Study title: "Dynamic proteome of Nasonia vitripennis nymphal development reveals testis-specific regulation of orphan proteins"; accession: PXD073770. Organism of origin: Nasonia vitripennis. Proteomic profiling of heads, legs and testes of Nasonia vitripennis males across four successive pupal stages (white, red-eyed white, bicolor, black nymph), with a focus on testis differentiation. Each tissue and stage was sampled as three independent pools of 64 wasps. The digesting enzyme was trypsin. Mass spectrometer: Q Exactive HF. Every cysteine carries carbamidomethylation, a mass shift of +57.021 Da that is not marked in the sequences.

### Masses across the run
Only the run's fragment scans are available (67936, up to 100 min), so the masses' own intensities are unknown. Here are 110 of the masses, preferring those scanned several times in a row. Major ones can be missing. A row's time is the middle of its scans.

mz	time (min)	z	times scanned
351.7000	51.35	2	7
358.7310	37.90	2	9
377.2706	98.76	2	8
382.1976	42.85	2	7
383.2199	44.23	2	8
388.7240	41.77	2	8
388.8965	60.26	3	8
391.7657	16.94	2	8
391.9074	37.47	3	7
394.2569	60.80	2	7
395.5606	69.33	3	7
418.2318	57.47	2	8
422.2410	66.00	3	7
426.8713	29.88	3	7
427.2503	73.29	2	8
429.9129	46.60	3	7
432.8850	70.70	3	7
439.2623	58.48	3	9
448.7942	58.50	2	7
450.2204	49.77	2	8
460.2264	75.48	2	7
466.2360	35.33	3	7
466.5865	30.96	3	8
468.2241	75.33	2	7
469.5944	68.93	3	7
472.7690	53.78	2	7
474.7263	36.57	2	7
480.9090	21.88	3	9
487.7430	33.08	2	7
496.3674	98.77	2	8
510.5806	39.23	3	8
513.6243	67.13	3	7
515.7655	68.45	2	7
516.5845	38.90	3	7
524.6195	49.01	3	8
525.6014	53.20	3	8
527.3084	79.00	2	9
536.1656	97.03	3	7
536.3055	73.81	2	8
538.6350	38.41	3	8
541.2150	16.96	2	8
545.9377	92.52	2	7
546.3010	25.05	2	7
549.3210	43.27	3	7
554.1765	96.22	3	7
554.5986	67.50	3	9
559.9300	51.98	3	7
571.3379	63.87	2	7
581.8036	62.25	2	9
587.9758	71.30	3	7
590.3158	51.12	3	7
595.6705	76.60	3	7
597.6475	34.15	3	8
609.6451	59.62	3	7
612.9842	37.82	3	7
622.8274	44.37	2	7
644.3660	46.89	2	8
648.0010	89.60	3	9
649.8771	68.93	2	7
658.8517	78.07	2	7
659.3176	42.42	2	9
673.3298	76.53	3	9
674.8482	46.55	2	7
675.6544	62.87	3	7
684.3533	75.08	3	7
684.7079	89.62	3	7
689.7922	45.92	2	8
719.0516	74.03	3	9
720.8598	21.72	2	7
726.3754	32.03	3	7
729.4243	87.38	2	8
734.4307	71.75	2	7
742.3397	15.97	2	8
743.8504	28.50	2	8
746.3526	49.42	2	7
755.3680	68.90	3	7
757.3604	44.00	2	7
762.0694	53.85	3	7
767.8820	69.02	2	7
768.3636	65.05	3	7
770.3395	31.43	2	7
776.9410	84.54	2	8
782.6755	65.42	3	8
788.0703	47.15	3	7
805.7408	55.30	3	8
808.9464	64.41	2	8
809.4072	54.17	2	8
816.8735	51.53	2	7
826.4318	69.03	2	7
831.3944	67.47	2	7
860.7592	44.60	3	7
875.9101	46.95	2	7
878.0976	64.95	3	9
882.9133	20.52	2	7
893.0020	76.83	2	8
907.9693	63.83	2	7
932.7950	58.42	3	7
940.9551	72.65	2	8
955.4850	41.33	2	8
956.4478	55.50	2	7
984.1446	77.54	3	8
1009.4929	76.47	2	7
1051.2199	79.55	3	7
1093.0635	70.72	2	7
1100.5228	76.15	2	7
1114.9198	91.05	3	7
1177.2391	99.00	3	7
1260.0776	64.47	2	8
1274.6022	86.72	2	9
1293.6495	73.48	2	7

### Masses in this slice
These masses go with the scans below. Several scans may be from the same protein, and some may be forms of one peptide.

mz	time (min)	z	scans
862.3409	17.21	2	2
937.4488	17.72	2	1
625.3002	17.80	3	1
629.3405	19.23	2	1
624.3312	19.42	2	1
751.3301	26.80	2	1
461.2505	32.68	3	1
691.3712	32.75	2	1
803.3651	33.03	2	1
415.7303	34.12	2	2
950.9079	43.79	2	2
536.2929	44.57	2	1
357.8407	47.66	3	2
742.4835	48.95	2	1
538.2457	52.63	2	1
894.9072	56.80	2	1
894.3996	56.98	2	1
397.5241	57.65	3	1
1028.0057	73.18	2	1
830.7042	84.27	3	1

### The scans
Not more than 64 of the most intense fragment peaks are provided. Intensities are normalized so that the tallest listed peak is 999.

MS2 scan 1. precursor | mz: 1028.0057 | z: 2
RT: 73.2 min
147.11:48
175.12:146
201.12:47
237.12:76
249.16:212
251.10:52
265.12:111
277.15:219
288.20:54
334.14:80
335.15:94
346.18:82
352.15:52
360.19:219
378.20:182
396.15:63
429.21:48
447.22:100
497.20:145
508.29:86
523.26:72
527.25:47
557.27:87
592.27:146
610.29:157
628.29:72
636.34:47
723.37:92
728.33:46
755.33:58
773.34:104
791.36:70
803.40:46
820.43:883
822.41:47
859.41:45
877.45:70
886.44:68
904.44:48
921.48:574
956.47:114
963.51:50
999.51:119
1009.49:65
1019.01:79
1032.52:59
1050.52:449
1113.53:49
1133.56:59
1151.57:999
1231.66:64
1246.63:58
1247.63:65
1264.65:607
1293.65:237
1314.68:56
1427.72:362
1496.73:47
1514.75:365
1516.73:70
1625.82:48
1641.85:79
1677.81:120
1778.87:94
Shortlist: {"IYTYSYLTETPSQGYLR": "99%"}
Protein: Actin-binding LIM protein 2 (A0A7M7IR13)
Peak labels: y1 at 175.12 | YT-CO internal at 237.12 | a2 at 249.16 | YS internal at 251.10 | YT internal at 265.12 | b2 at 277.15 | y2 at 288.20 | TYS-H2O internal at 334.14 | TYS internal at 352.15 | b3-H2O at 360.19 | b3 at 378.20 | y4 at 508.29 | b4-H2O at 523.26 | YSYL internal at 527.25 | b5-H2O at 610.29 | b5 at 628.29 | y5 at 636.34 | y6 at 723.37 | b6-H2O at 773.34 | b6 at 791.36 | y7-NH3 at 803.40 | y7 at 820.43 | b7-H2O at 886.44 | b7 at 904.44 | y8 at 921.48 | y9-H2O at 1032.52 | y9 at 1050.52 | y10-H2O at 1133.56 | y10 at 1151.57 | y11-H2O at 1246.63 | y11-NH3 at 1247.63 | y11 at 1264.65 | y12 at 1427.72 | y13-H2O at 1496.73 | y13 at 1514.75 | y14 at 1677.81 | y15 at 1778.87

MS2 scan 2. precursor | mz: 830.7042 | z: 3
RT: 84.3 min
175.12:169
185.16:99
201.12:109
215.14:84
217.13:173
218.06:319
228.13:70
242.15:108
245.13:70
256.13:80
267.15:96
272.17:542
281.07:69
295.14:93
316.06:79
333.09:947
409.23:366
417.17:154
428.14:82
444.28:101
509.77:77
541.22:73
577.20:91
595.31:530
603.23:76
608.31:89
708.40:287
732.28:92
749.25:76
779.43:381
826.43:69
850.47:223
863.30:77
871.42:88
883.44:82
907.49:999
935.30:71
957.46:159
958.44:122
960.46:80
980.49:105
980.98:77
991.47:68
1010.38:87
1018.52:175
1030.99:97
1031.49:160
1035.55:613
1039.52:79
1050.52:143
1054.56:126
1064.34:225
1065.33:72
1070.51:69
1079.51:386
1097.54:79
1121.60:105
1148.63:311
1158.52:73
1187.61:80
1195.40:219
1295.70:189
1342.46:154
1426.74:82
Shortlist: {"CGDPFGDGEEMFLQGAAIWHPR": "99%"}
Protein: Actin-binding LIM protein 2 (A0A7M7IR13)
Peak labels: y1 at 175.12 | PF-CO internal at 217.13 | b2 at 218.06 | LQ internal at 242.15 | PF internal at 245.13 | y2 at 272.17 | b3 at 333.09 | y3 at 409.23 | GDPF internal at 417.17 | y4 at 595.31 | y5 at 708.40 | b7 at 749.25 | y6 at 779.43 | y7 at 850.47 | y15++ at 871.42 | y8 at 907.49 | y17++ at 957.46 | y9-NH3 at 1018.52 | y18++ at 1030.99 | y18++ iso1 at 1031.49 | y9 at 1035.55 | y19-H2O++ at 1070.51 | y19++ at 1079.51 | y10 at 1148.63 | b11 at 1195.40 | y11 at 1295.70 | b12 at 1342.46 | y12 at 1426.74

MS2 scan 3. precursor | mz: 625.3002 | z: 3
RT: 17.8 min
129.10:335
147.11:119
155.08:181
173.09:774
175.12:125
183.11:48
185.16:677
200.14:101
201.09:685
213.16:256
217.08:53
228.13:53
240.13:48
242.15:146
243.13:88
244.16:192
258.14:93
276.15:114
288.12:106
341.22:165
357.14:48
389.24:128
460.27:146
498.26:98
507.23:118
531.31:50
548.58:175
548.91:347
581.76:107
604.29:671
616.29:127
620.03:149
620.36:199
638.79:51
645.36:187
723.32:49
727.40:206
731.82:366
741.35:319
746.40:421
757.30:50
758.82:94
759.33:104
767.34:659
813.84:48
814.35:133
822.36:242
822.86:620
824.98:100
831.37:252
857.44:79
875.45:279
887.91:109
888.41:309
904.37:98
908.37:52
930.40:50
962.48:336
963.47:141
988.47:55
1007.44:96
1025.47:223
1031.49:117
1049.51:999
Shortlist: {"VLQAGENHHFHPTCAR": "99%"}
Protein: Actin-binding LIM protein 2 (A0A7M7IR13)
Peak labels: y1 at 175.12 | a2 at 185.16 | b2 at 213.16 | b3 at 341.22 | y4 at 507.23 | y9++ at 581.76 | y5 at 604.29 | y10++ at 638.79 | y12-NH3++ at 723.32 | y12++ at 731.82 | y6 at 741.35 | y13-NH3++ at 758.82 | y13-NH3++ iso1 at 759.33 | y13++ at 767.34 | y14-H2O++ at 822.36 | y14-NH3++ at 822.86 | y14++ at 831.37 | y15++ at 887.91 | y7 at 888.41 | y8 at 1025.47

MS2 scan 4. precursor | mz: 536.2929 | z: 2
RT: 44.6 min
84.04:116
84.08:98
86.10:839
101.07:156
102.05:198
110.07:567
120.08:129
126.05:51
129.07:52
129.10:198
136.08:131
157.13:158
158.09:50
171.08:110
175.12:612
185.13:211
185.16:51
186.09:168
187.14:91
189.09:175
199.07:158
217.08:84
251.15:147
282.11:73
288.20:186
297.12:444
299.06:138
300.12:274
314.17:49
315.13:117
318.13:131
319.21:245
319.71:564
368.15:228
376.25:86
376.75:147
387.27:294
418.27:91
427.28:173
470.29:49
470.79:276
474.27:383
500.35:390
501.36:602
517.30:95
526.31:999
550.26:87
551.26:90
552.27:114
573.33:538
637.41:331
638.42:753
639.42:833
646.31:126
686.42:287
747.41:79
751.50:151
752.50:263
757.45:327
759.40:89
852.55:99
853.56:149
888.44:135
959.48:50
Shortlist: {"EGQALVALDR": "99%"}
Protein: Actin-binding LIM protein 2 (A0A7M7IR13)
Peak labels: imm. E-H2O at 84.04 | imm. L/I at 86.10 | imm. Q at 101.07 | a1 at 102.05 | y1-NH3 at 158.09 | y1 at 175.12 | b3-H2O at 297.12 | b3 at 315.13 | b4-H2O at 368.15 | y4 at 474.27 | y5 at 573.33 | y6 at 686.42 | y7 at 757.45

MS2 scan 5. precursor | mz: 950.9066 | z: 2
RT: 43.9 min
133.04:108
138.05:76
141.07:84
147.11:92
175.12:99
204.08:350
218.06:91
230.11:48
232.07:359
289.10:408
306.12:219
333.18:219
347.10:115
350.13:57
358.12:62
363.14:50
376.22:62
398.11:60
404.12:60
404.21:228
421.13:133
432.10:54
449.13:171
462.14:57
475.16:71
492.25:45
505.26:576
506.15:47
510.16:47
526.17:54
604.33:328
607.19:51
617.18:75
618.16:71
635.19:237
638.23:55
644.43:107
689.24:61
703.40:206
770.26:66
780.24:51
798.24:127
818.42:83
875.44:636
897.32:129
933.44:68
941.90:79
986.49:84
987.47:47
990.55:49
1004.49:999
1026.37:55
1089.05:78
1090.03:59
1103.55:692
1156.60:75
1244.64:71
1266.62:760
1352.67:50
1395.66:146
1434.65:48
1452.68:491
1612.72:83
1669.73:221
Shortlist: {"CAGCGEYVEGDVVTAGEK": "99%"}
Protein: Actin-binding LIM protein 2 (A0A7M7IR13)
Peak labels: a1 at 133.04 | y1 at 147.11 | a2 at 204.08 | GC internal at 218.06 | TAG internal at 230.11 | b2 at 232.07 | b3 at 289.10 | y3 at 333.18 | CGE internal at 347.10 | GEY internal at 350.13 | y4 at 404.21 | a4 at 421.13 | b4 at 449.13 | y5 at 505.26 | b5 at 506.15 | CGEY internal at 510.16 | y6 at 604.33 | a6 at 607.19 | b6-H2O at 617.18 | b6 at 635.19 | y7 at 703.40 | b7-H2O at 780.24 | y8 at 818.42 | y9 at 875.44 | b8 at 897.32 | prec-H2O++ at 941.90 | y10 at 1004.49 | b9 at 1026.37 | y11 at 1103.55 | y12 at 1266.62 | y13 at 1395.66 | y14 at 1452.68 | y15 at 1612.72 | y16 at 1669.73

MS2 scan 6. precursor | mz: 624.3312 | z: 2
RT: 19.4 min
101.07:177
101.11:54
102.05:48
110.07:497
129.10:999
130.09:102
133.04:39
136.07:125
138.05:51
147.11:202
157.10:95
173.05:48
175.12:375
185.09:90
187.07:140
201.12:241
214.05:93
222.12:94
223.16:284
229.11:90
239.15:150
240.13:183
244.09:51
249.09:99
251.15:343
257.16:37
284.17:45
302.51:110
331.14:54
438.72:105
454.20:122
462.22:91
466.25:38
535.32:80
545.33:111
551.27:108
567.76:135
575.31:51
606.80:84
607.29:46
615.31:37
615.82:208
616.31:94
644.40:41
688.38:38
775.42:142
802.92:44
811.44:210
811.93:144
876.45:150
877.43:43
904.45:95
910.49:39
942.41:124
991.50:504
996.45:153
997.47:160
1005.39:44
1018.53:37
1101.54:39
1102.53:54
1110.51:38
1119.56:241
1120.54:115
Shortlist: {"KQSESLIASER": "99%"}
Protein: Actin-binding LIM protein 2 (A0A7M7IR13)
Peak labels: imm. Q at 101.07 | a1 at 101.11 | imm. E at 102.05 | y1 at 175.12 | b2-H2O at 239.15 | b2-NH3 at 240.13 | b2 at 257.16 | y4 at 462.22 | y10-H2O++ at 551.27 | y5 at 575.31 | prec-NH3++ at 615.82 | y6 at 688.38 | y7 at 775.42 | y8 at 904.45 | y9 at 991.50 | y10-H2O at 1101.54 | y10-NH3 at 1102.53 | y10 at 1119.56

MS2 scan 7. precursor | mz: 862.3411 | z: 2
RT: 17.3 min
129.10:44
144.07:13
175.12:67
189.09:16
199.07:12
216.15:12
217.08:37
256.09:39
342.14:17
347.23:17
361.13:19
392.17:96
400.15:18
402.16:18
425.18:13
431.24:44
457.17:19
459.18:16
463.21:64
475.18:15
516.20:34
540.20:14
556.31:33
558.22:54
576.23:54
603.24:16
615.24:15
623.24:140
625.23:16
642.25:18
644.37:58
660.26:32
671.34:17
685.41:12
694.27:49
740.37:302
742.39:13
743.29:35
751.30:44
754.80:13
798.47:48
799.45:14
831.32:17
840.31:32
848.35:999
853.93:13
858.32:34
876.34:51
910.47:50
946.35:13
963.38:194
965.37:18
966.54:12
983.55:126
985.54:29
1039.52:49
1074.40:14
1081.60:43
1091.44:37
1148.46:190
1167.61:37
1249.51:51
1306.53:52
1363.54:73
Shortlist: {"DTGSGGTGQDPGACAGCR": "99%"}
Protein: Actin-binding LIM protein 2 (A0A7M7IR13)
Peak labels: y1 at 175.12 | a2 at 189.09 | b2-H2O at 199.07 | b2 at 217.08 | b3-H2O at 256.09 | b4 at 361.13 | y3 at 392.17 | b5-H2O at 400.15 | TGQD internal at 402.16 | b6-H2O at 457.17 | y4 at 463.21 | b6 at 475.18 | b7-H2O at 558.22 | b7 at 576.23 | b8-H2O at 615.24 | y5 at 623.24 | y6 at 694.27 | b9-H2O at 743.29 | y7 at 751.30 | y8-NH3 at 831.32 | y8 at 848.35 | b10-H2O at 858.32 | b10 at 876.34 | y9-NH3 at 946.35 | y9 at 963.38 | y10-NH3 at 1074.40 | y10 at 1091.44 | y11 at 1148.46 | y12 at 1249.51 | y13 at 1306.53 | y14 at 1363.54
Another precursor seems to contribute: AKIQDKEGIPPDQQR, charge 2, m/z 861.96; its peaks: y3 at 431.24 | b5 at 556.31 | y6 at 740.37 | y8 at 910.47 | b9 at 983.55 | y9 at 1039.52 | y10 at 1167.61

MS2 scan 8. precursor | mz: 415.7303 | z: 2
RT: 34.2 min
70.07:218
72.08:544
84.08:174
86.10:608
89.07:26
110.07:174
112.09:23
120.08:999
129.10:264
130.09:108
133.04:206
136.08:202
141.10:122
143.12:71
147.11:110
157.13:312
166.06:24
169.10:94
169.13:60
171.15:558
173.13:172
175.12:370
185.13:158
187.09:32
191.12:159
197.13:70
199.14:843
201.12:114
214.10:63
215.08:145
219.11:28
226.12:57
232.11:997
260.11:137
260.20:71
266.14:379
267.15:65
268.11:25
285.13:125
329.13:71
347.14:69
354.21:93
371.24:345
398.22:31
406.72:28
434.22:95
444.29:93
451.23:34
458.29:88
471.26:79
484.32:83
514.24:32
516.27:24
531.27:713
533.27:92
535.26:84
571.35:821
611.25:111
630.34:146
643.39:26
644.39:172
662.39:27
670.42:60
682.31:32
Shortlist: {"CVSIPVR": "99%"}
Protein: Actin-binding LIM protein 2 (A0A7M7IR13)
Peak labels: imm. P at 70.07 | imm. V at 72.08 | imm. L/I at 86.10 | imm. R-NH3 at 112.09 | a1 at 133.04 | y1 at 175.12 | a2 at 232.11 | b2 at 260.11 | b3-H2O at 329.13 | b3 at 347.14 | y3-NH3 at 354.21 | y3 at 371.24 | prec-H2O++ at 406.72 | y4 at 484.32 | y5 at 571.35 | y6 at 670.42

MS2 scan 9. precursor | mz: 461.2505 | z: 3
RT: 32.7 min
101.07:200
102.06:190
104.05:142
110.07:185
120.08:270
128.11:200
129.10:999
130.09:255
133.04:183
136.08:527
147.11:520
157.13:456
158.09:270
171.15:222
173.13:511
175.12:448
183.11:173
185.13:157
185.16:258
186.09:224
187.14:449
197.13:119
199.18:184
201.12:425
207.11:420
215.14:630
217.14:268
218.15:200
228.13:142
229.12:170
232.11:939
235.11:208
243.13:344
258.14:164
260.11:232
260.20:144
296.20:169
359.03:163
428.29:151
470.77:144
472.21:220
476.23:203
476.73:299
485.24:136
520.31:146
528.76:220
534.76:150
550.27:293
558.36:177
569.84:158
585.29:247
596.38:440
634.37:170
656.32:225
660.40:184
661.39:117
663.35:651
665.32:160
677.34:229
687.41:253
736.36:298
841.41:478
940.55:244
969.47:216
Shortlist: {"VTLVQGQALCHR": "99%"}
Protein: Actin-binding LIM protein 2 (A0A7M7IR13)
Peak labels: imm. Q at 101.07 | imm. H at 110.07 | imm. C(cam) at 133.04 | y1-NH3 at 158.09 | a2 at 173.13 | y1 at 175.12 | b2-H2O at 183.11 | b2 at 201.12 | b3-H2O at 296.20 | y3 at 472.21 | y8-NH3++ at 476.73 | y8++ at 485.24 | y9++ at 534.76 | y4 at 585.29 | y5 at 656.32 | y7 at 841.41 | y8 at 969.47

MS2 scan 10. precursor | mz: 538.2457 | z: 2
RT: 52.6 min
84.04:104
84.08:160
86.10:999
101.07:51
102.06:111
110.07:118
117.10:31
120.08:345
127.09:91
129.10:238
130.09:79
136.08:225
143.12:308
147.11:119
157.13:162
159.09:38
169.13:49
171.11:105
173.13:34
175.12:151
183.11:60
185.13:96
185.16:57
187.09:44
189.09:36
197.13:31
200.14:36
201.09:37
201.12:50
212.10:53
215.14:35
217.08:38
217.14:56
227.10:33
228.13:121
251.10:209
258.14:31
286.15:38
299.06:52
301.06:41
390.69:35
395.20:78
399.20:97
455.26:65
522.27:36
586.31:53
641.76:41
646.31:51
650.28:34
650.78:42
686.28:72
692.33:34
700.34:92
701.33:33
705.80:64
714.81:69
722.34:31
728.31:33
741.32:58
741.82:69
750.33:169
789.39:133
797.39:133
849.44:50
Shortlist: {"DYPNFTYR": "99%"}
Protein: Replication protein A subunit (A0A7M7PZZ0)
Peak labels: imm. F at 120.08 | imm. Y at 136.08 | y1 at 175.12 | a2 at 251.10 | y6-NH3++ at 390.69 | y6++ at 399.20 | y5 at 700.34 | y6 at 797.39

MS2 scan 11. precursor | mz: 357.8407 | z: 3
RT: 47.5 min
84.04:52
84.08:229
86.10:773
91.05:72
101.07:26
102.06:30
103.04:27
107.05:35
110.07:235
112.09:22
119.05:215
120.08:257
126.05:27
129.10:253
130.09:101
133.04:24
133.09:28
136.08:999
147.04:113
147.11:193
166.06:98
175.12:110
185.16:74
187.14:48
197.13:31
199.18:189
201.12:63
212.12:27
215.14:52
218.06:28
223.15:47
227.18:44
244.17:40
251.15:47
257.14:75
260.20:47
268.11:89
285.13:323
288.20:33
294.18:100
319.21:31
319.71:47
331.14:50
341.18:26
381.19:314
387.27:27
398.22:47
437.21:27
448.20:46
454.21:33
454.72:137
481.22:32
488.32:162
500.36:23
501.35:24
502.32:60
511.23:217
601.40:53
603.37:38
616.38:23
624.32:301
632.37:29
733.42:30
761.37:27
Shortlist: {"YFHIGCFK": "99%"}
Protein: Actin-binding LIM protein 2 (A0A7M7IR13)
Peak labels: imm. K-NH3 at 84.08 | imm. L/I at 86.10 | imm. H at 110.07 | imm. F at 120.08 | y1-H2O at 129.10 | y1-NH3 at 130.09 | imm. C(cam) at 133.04 | imm. Y at 136.08 | y1 at 147.11 | GC internal at 218.06 | HI-CO internal at 223.15 | HI internal at 251.15 | FH-CO internal at 257.14 | FH internal at 285.13 | y2 at 294.18 | IGC internal at 331.14 | y6++ at 381.19 | FHI internal at 398.22 | b3 at 448.20 | y3 at 454.21 | y7++ at 454.72 | y4 at 511.23 | y5 at 624.32 | y6 at 761.37

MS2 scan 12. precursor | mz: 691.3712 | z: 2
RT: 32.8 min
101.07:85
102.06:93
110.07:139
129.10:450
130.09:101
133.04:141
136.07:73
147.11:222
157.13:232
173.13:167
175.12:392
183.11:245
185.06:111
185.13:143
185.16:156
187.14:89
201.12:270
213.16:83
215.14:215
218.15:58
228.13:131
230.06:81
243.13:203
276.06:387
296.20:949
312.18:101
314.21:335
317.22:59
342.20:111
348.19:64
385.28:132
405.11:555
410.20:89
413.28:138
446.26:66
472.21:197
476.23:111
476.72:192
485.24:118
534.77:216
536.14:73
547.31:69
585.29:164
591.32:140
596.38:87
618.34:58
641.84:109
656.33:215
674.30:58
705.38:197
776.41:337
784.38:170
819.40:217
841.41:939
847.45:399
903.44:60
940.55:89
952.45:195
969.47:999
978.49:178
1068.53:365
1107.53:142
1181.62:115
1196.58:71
The same neutral mass as scan 9, in a different charge state and at about the same time. Recurring here: scan 9's y1, y3, y4, y5, y7, y8, y8++ and y9++.
Shortlist: {"VTLVQGQALCHR": "99%"}
Protein: Actin-binding LIM protein 2 (A0A7M7IR13)
Peak labels: imm. Q at 101.07 | imm. H at 110.07 | imm. C(cam) at 133.04 | AL-CO internal at 157.13 | a2 at 173.13 | y1 at 175.12 | b2-H2O at 183.11 | AL internal at 185.13 | LV-CO internal at 185.16 | TL-CO internal at 187.14 | b2 at 201.12 | LV internal at 213.16 | TL internal at 215.14 | VQ internal at 228.13 | b3-H2O at 296.20 | y2 at 312.18 | b3 at 314.21 | a4 at 385.28 | b4 at 413.28 | y3 at 472.21 | y8-NH3++ at 476.72 | y8++ at 485.24 | y9++ at 534.77 | y4 at 585.29 | y10++ at 591.32 | y11++ at 641.84 | y5 at 656.33 | y6 at 784.38 | y7 at 841.41 | y8-NH3 at 952.45 | y8 at 969.47 | y9 at 1068.53 | y10 at 1181.62

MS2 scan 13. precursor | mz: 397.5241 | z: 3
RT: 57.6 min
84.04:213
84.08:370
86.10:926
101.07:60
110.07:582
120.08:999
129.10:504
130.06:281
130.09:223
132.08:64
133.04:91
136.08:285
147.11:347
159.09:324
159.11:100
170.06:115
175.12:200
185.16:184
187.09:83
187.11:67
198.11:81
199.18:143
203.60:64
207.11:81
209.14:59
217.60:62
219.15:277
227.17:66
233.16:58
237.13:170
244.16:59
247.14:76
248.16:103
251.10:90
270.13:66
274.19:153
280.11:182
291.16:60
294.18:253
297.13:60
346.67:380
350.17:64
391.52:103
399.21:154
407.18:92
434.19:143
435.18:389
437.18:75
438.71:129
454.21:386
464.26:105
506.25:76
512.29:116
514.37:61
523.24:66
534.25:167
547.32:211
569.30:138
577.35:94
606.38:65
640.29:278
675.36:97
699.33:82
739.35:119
Shortlist: {"QWHVWCFK": "99%"}
Protein: Actin-binding LIM protein 2 (A0A7M7IR13)
Peak labels: imm. Q-NH3 at 84.04 | imm. K-NH3 at 84.08 | a1 at 101.07 | imm. H at 110.07 | imm. F at 120.08 | y1-H2O at 129.10 | y1-NH3 at 130.09 | imm. C(cam) at 133.04 | y1 at 147.11 | imm. W at 159.09 | HV-CO internal at 209.14 | b3-H2O++ at 217.60 | HV internal at 237.13 | y2 at 294.18 | b2-H2O at 297.13 | prec-H2O+++ at 391.52 | b3-H2O at 434.19 | b3-NH3 at 435.18 | y3-NH3 at 437.18 | y6++ at 438.71 | y3 at 454.21 | y7-NH3++ at 523.24 | b4-NH3 at 534.25 | y4 at 640.29 | y5 at 739.35

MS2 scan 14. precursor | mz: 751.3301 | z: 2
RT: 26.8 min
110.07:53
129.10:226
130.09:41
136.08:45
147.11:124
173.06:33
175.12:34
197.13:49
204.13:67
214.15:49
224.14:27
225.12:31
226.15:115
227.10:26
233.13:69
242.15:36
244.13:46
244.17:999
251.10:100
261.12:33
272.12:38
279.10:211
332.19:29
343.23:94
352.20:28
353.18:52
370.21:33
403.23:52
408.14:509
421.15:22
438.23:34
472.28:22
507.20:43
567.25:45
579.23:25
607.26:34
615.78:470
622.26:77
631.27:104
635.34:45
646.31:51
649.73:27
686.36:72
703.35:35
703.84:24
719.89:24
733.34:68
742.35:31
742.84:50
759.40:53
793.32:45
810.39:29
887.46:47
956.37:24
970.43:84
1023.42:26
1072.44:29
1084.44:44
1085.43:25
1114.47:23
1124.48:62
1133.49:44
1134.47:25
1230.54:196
Shortlist: {"DGVPYCEKDYQK": "90%"}
Protein: Actin-binding LIM protein 2 (A0A7M7IR13)
Peak labels: y1-H2O at 129.10 | y1-NH3 at 130.09 | imm. Y at 136.08 | y1 at 147.11 | b2 at 173.06 | a3 at 244.13 | b3 at 272.12 | PYC internal at 421.15 | y3 at 438.23 | y8++ at 567.25 | y9-NH3++ at 607.26 | y9++ at 615.78 | PYCEKD internal at 793.32 | y6 at 810.39 | y7 at 970.43 | y8 at 1133.49 | y9 at 1230.54

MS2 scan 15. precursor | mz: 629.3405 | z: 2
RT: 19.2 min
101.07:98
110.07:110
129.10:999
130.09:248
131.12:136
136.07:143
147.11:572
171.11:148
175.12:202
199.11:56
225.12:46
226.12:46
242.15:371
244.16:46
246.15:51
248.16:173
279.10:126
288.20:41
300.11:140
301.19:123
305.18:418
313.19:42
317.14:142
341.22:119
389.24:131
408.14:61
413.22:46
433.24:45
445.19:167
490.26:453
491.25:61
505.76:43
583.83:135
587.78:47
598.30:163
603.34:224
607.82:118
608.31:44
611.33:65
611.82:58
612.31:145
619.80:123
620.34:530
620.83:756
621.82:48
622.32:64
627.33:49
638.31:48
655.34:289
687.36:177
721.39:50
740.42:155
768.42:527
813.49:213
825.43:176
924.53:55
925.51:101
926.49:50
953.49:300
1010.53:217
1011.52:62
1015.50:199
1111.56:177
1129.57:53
Shortlist: {"CRQPLLGQGTK": "99%"}
Protein: Actin-binding LIM protein 2 (A0A7M7IR13)
Peak labels: imm. Q at 101.07 | y1-H2O at 129.10 | y1-NH3 at 130.09 | y1 at 147.11 | LG internal at 171.11 | QP internal at 226.12 | y2 at 248.16 | b2-NH3 at 300.11 | y3 at 305.18 | b2 at 317.14 | b7++ at 413.22 | y4 at 433.24 | b3 at 445.19 | y5 at 490.26 | b9++ at 505.76 | y6 at 603.34 | prec-H2O++ at 620.34 | prec-NH3++ at 620.83 | a5 at 627.33 | b5-NH3 at 638.31 | b5 at 655.34 | a6 at 740.42 | b6 at 768.42 | y8 at 813.49 | b7 at 825.43 | y9-NH3 at 924.53 | b8 at 953.49 | b9 at 1010.53 | b10 at 1111.56
Another precursor seems to contribute: LQAEQPTTSPGK, charge 2, m/z 628.83; its peaks: b2 at 242.15 | y3 at 301.19 | b3 at 313.19 | y7 at 687.36 | y10 at 1015.50

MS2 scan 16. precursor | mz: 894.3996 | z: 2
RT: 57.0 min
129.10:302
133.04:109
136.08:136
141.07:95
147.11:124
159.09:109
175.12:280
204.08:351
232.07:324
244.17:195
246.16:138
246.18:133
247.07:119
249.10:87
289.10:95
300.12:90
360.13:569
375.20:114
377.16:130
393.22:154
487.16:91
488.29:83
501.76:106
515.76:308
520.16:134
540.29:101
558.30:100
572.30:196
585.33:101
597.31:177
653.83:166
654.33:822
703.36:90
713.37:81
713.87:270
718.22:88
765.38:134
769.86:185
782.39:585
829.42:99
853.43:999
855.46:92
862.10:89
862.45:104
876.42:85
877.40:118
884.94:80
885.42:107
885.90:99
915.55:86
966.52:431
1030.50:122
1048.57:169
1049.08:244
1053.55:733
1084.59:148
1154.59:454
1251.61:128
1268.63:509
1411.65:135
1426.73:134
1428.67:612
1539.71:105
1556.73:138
Shortlist: {"CAQCNTSLAQGGFFAR": "99%"}
Protein: Actin-binding LIM protein 2 (A0A7M7IR13)
Peak labels: a1 at 133.04 | y1 at 175.12 | a2 at 204.08 | b2 at 232.07 | y2 at 246.16 | QC internal at 289.10 | b3 at 360.13 | y3 at 393.22 | b4 at 520.16 | y4 at 540.29 | y5 at 597.31 | y6 at 654.33 | y14-H2O++ at 769.86 | y7 at 782.39 | y8 at 853.43 | y9 at 966.52 | y10 at 1053.55 | y11 at 1154.59 | y12-NH3 at 1251.61 | y12 at 1268.63 | y13-NH3 at 1411.65 | y13 at 1428.67 | y14-NH3 at 1539.71 | y14 at 1556.73

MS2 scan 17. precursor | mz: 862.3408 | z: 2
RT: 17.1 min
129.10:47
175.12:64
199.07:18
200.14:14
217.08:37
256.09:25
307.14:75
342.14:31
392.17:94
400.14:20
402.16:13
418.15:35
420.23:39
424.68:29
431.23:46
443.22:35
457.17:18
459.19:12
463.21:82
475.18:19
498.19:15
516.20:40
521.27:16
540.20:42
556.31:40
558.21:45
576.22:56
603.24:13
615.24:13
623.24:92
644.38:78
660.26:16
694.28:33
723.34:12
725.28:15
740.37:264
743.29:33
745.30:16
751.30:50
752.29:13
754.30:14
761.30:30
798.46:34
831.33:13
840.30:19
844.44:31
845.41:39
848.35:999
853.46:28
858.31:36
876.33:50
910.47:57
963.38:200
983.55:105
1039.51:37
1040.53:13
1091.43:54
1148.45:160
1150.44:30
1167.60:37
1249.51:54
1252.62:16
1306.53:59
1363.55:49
The same precursor as scan 7 and at about the same time. Shared peaks include that scan's y7, y8, y9, y10, y11, y12, y13 and y14.
Shortlist: {"DTGSGGTGQDPGACAGCR": "99%"}
Protein: Actin-binding LIM protein 2 (A0A7M7IR13)
Peak labels: y1 at 175.12 | b2-H2O at 199.07 | b2 at 217.08 | b3-H2O at 256.09 | y3 at 392.17 | b5-H2O at 400.14 | TGQD internal at 402.16 | b5 at 418.15 | b6-H2O at 457.17 | y4 at 463.21 | b6 at 475.18 | b7-H2O at 558.21 | b7 at 576.22 | b8-H2O at 615.24 | y5 at 623.24 | y6 at 694.28 | b9-H2O at 743.29 | y16-H2O++ at 745.30 | y7 at 751.30 | y16++ at 754.30 | b9 at 761.30 | y8-NH3 at 831.33 | y8 at 848.35 | b10-H2O at 858.31 | b10 at 876.33 | y9 at 963.38 | y10 at 1091.43 | y11 at 1148.45 | y12 at 1249.51 | y13 at 1306.53 | y14 at 1363.55
Another precursor seems to contribute: AKIQDKEGIPPDQQR, charge 2, m/z 861.96; its peaks: b2 at 200.14 | y3 at 431.23 | b5 at 556.31 | y6 at 740.37 | y8 at 910.47 | b9 at 983.55 | y10 at 1167.60

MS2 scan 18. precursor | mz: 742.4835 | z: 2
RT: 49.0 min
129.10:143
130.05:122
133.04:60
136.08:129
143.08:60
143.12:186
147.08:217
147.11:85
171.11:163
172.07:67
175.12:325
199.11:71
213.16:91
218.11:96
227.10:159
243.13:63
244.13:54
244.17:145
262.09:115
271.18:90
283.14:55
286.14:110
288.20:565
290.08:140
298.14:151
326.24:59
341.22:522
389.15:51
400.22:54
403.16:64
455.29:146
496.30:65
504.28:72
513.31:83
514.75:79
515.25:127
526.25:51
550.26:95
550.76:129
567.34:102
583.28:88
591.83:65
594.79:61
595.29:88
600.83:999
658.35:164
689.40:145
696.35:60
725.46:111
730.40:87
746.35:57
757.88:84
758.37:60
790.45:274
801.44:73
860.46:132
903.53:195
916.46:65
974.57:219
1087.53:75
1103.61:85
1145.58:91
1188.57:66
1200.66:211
Shortlist: not identified
Several fragments fit a peptide of similar m/z: GLDPEALTGKYPPK, charge 2, m/z 743.40; its peaks: y1 at 147.11 | b2 at 171.11 | y2 at 244.17 | b3 at 286.14 | y3 at 341.22 | y4 at 504.28 | b6 at 583.28 | y6 at 689.40 | b7 at 696.35 | y7 at 790.45 | y8 at 903.53 | y9 at 974.57 | y10 at 1103.61 | b11 at 1145.58 | y11 at 1200.66

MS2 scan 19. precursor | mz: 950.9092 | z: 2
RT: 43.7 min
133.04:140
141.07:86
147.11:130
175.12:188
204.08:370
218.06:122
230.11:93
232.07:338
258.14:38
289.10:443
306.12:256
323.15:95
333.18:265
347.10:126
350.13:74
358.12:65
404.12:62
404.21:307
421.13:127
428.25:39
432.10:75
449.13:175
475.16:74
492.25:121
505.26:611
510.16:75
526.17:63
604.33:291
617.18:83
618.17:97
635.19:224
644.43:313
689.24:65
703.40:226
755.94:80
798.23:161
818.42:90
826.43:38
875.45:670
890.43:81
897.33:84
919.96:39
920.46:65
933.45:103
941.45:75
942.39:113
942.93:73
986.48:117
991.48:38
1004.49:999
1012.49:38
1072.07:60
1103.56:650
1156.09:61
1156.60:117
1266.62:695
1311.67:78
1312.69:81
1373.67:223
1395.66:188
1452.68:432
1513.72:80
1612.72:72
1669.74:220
Same precursor as scan 5 and at about the same time. Recurring here: that scan's y9, y10, y11, y12, y13, y14, y15 and y16.
Shortlist: {"CAGCGEYVEGDVVTAGEK": "99%"}
Protein: Actin-binding LIM protein 2 (A0A7M7IR13)
Peak labels: a1 at 133.04 | y1 at 147.11 | a2 at 204.08 | GC internal at 218.06 | TAG internal at 230.11 | b2 at 232.07 | y2-H2O at 258.14 | b3 at 289.10 | y3 at 333.18 | CGE internal at 347.10 | GEY internal at 350.13 | GCGE internal at 404.12 | y4 at 404.21 | a4 at 421.13 | b4 at 449.13 | y5 at 505.26 | CGEY internal at 510.16 | y6 at 604.33 | b6-H2O at 617.18 | b6 at 635.19 | y7 at 703.40 | y8 at 818.42 | y9 at 875.45 | prec-NH3++ at 942.39 | y10-H2O at 986.48 | y10 at 1004.49 | y11 at 1103.56 | y12 at 1266.62 | y13 at 1395.66 | y14 at 1452.68 | y15 at 1612.72 | y16 at 1669.74

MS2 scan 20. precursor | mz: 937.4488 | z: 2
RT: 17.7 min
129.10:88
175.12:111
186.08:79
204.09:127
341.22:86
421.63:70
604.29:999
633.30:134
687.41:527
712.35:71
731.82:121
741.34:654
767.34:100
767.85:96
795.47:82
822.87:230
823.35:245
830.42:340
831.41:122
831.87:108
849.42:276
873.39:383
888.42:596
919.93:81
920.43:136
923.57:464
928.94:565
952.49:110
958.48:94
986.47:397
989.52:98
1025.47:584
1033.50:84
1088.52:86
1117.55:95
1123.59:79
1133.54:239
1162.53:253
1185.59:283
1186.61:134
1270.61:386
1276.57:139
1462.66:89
Same neutral mass as scan 3, in a different charge state and at about the same time. Recurring here: scan 3's b3, y1, y5, y6, y7, y8, y12++ and y13++.
Shortlist: {"VLQAGENHHFHPTCAR": "99%"}
Protein: Actin-binding LIM protein 2 (A0A7M7IR13)
Peak labels: y1 at 175.12 | b3 at 341.22 | y5 at 604.29 | b7 at 712.35 | y12++ at 731.82 | y6 at 741.34 | y13++ at 767.34 | y14-NH3++ at 822.87 | b8-H2O at 831.41 | b8 at 849.42 | y7 at 888.42 | prec-NH3++ at 928.94 | a9 at 958.48 | b9 at 986.47 | y8 at 1025.47 | b10 at 1133.54 | y9 at 1162.53 | b11 at 1270.61 | y10 at 1276.57 | y12 at 1462.66

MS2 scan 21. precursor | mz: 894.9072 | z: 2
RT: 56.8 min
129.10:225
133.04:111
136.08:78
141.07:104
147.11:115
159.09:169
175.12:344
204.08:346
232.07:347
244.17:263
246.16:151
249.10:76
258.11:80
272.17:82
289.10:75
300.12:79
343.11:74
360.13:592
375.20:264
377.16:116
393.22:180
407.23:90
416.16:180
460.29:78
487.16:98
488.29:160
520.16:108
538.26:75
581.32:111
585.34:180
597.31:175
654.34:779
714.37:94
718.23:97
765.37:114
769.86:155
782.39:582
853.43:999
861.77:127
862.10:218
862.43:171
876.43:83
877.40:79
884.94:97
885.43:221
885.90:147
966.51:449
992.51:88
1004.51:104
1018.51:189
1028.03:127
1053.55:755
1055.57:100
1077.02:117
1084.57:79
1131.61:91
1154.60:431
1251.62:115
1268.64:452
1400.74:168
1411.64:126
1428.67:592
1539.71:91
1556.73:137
Shortlist: {"CAQCNTSLAQGGFFAR isolated at M+1": "99%"}
Protein: Actin-binding LIM protein 2 (A0A7M7IR13)
Peak labels: a1 at 133.04 | y1 at 175.12 | a2 at 204.08 | b2 at 232.07 | y2 at 246.16 | QC internal at 289.10 | b3-NH3 at 343.11 | b3 at 360.13 | y3 at 393.22 | b4 at 520.16 | y5 at 597.31 | y6 at 654.34 | b6-NH3 at 718.23 | y7-NH3 at 765.37 | y14-H2O++ at 769.86 | y7 at 782.39 | y8 at 853.43 | y9 at 966.51 | y10 at 1053.55 | y11 at 1154.60 | y12-NH3 at 1251.62 | y12 at 1268.64 | y13-NH3 at 1411.64 | y13 at 1428.67 | y14-NH3 at 1539.71 | y14 at 1556.73

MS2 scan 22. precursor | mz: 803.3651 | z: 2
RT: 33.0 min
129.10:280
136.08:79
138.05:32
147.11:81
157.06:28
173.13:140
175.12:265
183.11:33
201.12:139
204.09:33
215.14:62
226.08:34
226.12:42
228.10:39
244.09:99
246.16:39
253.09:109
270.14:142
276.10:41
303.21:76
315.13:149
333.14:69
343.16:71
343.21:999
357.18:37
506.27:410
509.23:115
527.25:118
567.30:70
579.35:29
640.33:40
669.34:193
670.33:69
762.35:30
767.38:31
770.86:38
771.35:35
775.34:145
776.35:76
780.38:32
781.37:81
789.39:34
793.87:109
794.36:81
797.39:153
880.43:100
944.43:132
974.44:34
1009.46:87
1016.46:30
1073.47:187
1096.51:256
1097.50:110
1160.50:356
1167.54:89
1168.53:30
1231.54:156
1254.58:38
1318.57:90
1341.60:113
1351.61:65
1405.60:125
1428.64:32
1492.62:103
Shortlist: {"ISSSASEM[Oxidation]QYYPAR": "99%"}
Protein: a variant or close relative of Actin-binding LIM protein 2 (A0A7M7IR13)
Peak labels: imm. Y at 136.08 | a2 at 173.13 | y1 at 175.12 | b2-H2O at 183.11 | b2 at 201.12 | y2 at 246.16 | b3-H2O at 270.14 | M[Oxidation]Q internal at 276.10 | SSSA internal at 333.14 | y3 at 343.21 | b4-H2O at 357.18 | y4 at 506.27 | y5 at 669.34 | prec-H2O++ at 794.36 | y6 at 797.39 | y7-CH4SO at 880.43 | y7 at 944.43 | y8 at 1073.47 | y9-CH4SO at 1096.51 | y9 at 1160.50 | y10-CH4SO at 1167.54 | y10 at 1231.54 | y11-CH4SO at 1254.58 | y11 at 1318.57 | y12-CH4SO at 1341.60 | y12 at 1405.60 | y13-CH4SO at 1428.64 | y13 at 1492.62

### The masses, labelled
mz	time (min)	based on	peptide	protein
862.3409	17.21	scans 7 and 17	DTGSGGTGQDPGACAGCR	Actin-binding LIM protein 2 (A0A7M7IR13)
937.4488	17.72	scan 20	VLQAGENHHFHPTCAR	Actin-binding LIM protein 2 (A0A7M7IR13)
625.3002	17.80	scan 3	VLQAGENHHFHPTCAR	Actin-binding LIM protein 2 (A0A7M7IR13)
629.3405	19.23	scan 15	CRQPLLGQGTK	Actin-binding LIM protein 2 (A0A7M7IR13)
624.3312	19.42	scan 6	KQSESLIASER	Actin-binding LIM protein 2 (A0A7M7IR13)
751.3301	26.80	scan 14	DGVPYCEKDYQK	Actin-binding LIM protein 2 (A0A7M7IR13)
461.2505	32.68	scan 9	VTLVQGQALCHR	Actin-binding LIM protein 2 (A0A7M7IR13)
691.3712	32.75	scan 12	VTLVQGQALCHR	Actin-binding LIM protein 2 (A0A7M7IR13)
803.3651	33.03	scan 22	ISSSASEM[Oxidation]QYYPAR	a variant or close relative of Actin-binding LIM protein 2 (A0A7M7IR13)
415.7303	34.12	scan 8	CVSIPVR	Actin-binding LIM protein 2 (A0A7M7IR13)
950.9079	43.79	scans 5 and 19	CAGCGEYVEGDVVTAGEK	Actin-binding LIM protein 2 (A0A7M7IR13)
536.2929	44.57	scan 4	EGQALVALDR	Actin-binding LIM protein 2 (A0A7M7IR13)
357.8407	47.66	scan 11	YFHIGCFK	Actin-binding LIM protein 2 (A0A7M7IR13)
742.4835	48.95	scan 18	unlabelled	-
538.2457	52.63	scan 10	DYPNFTYR	Replication protein A subunit (A0A7M7PZZ0)
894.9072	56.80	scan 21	CAQCNTSLAQGGFFAR isolated at M+1	Actin-binding LIM protein 2 (A0A7M7IR13)
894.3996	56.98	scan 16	CAQCNTSLAQGGFFAR	Actin-binding LIM protein 2 (A0A7M7IR13)
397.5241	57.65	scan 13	QWHVWCFK	Actin-binding LIM protein 2 (A0A7M7IR13)
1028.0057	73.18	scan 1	IYTYSYLTETPSQGYLR	Actin-binding LIM protein 2 (A0A7M7IR13)
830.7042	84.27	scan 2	CGDPFGDGEEMFLQGAAIWHPR	Actin-binding LIM protein 2 (A0A7M7IR13)

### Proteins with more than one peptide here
- Scans 1, 2, 3, 4, 5, 6, 7, 8, 9, 11, 12, 13, 14, 15, 16, 17, 19, 20, 21 and 22: 15 peptides of Actin-binding LIM protein 2 (A0A7M7IR13) or of its close relatives.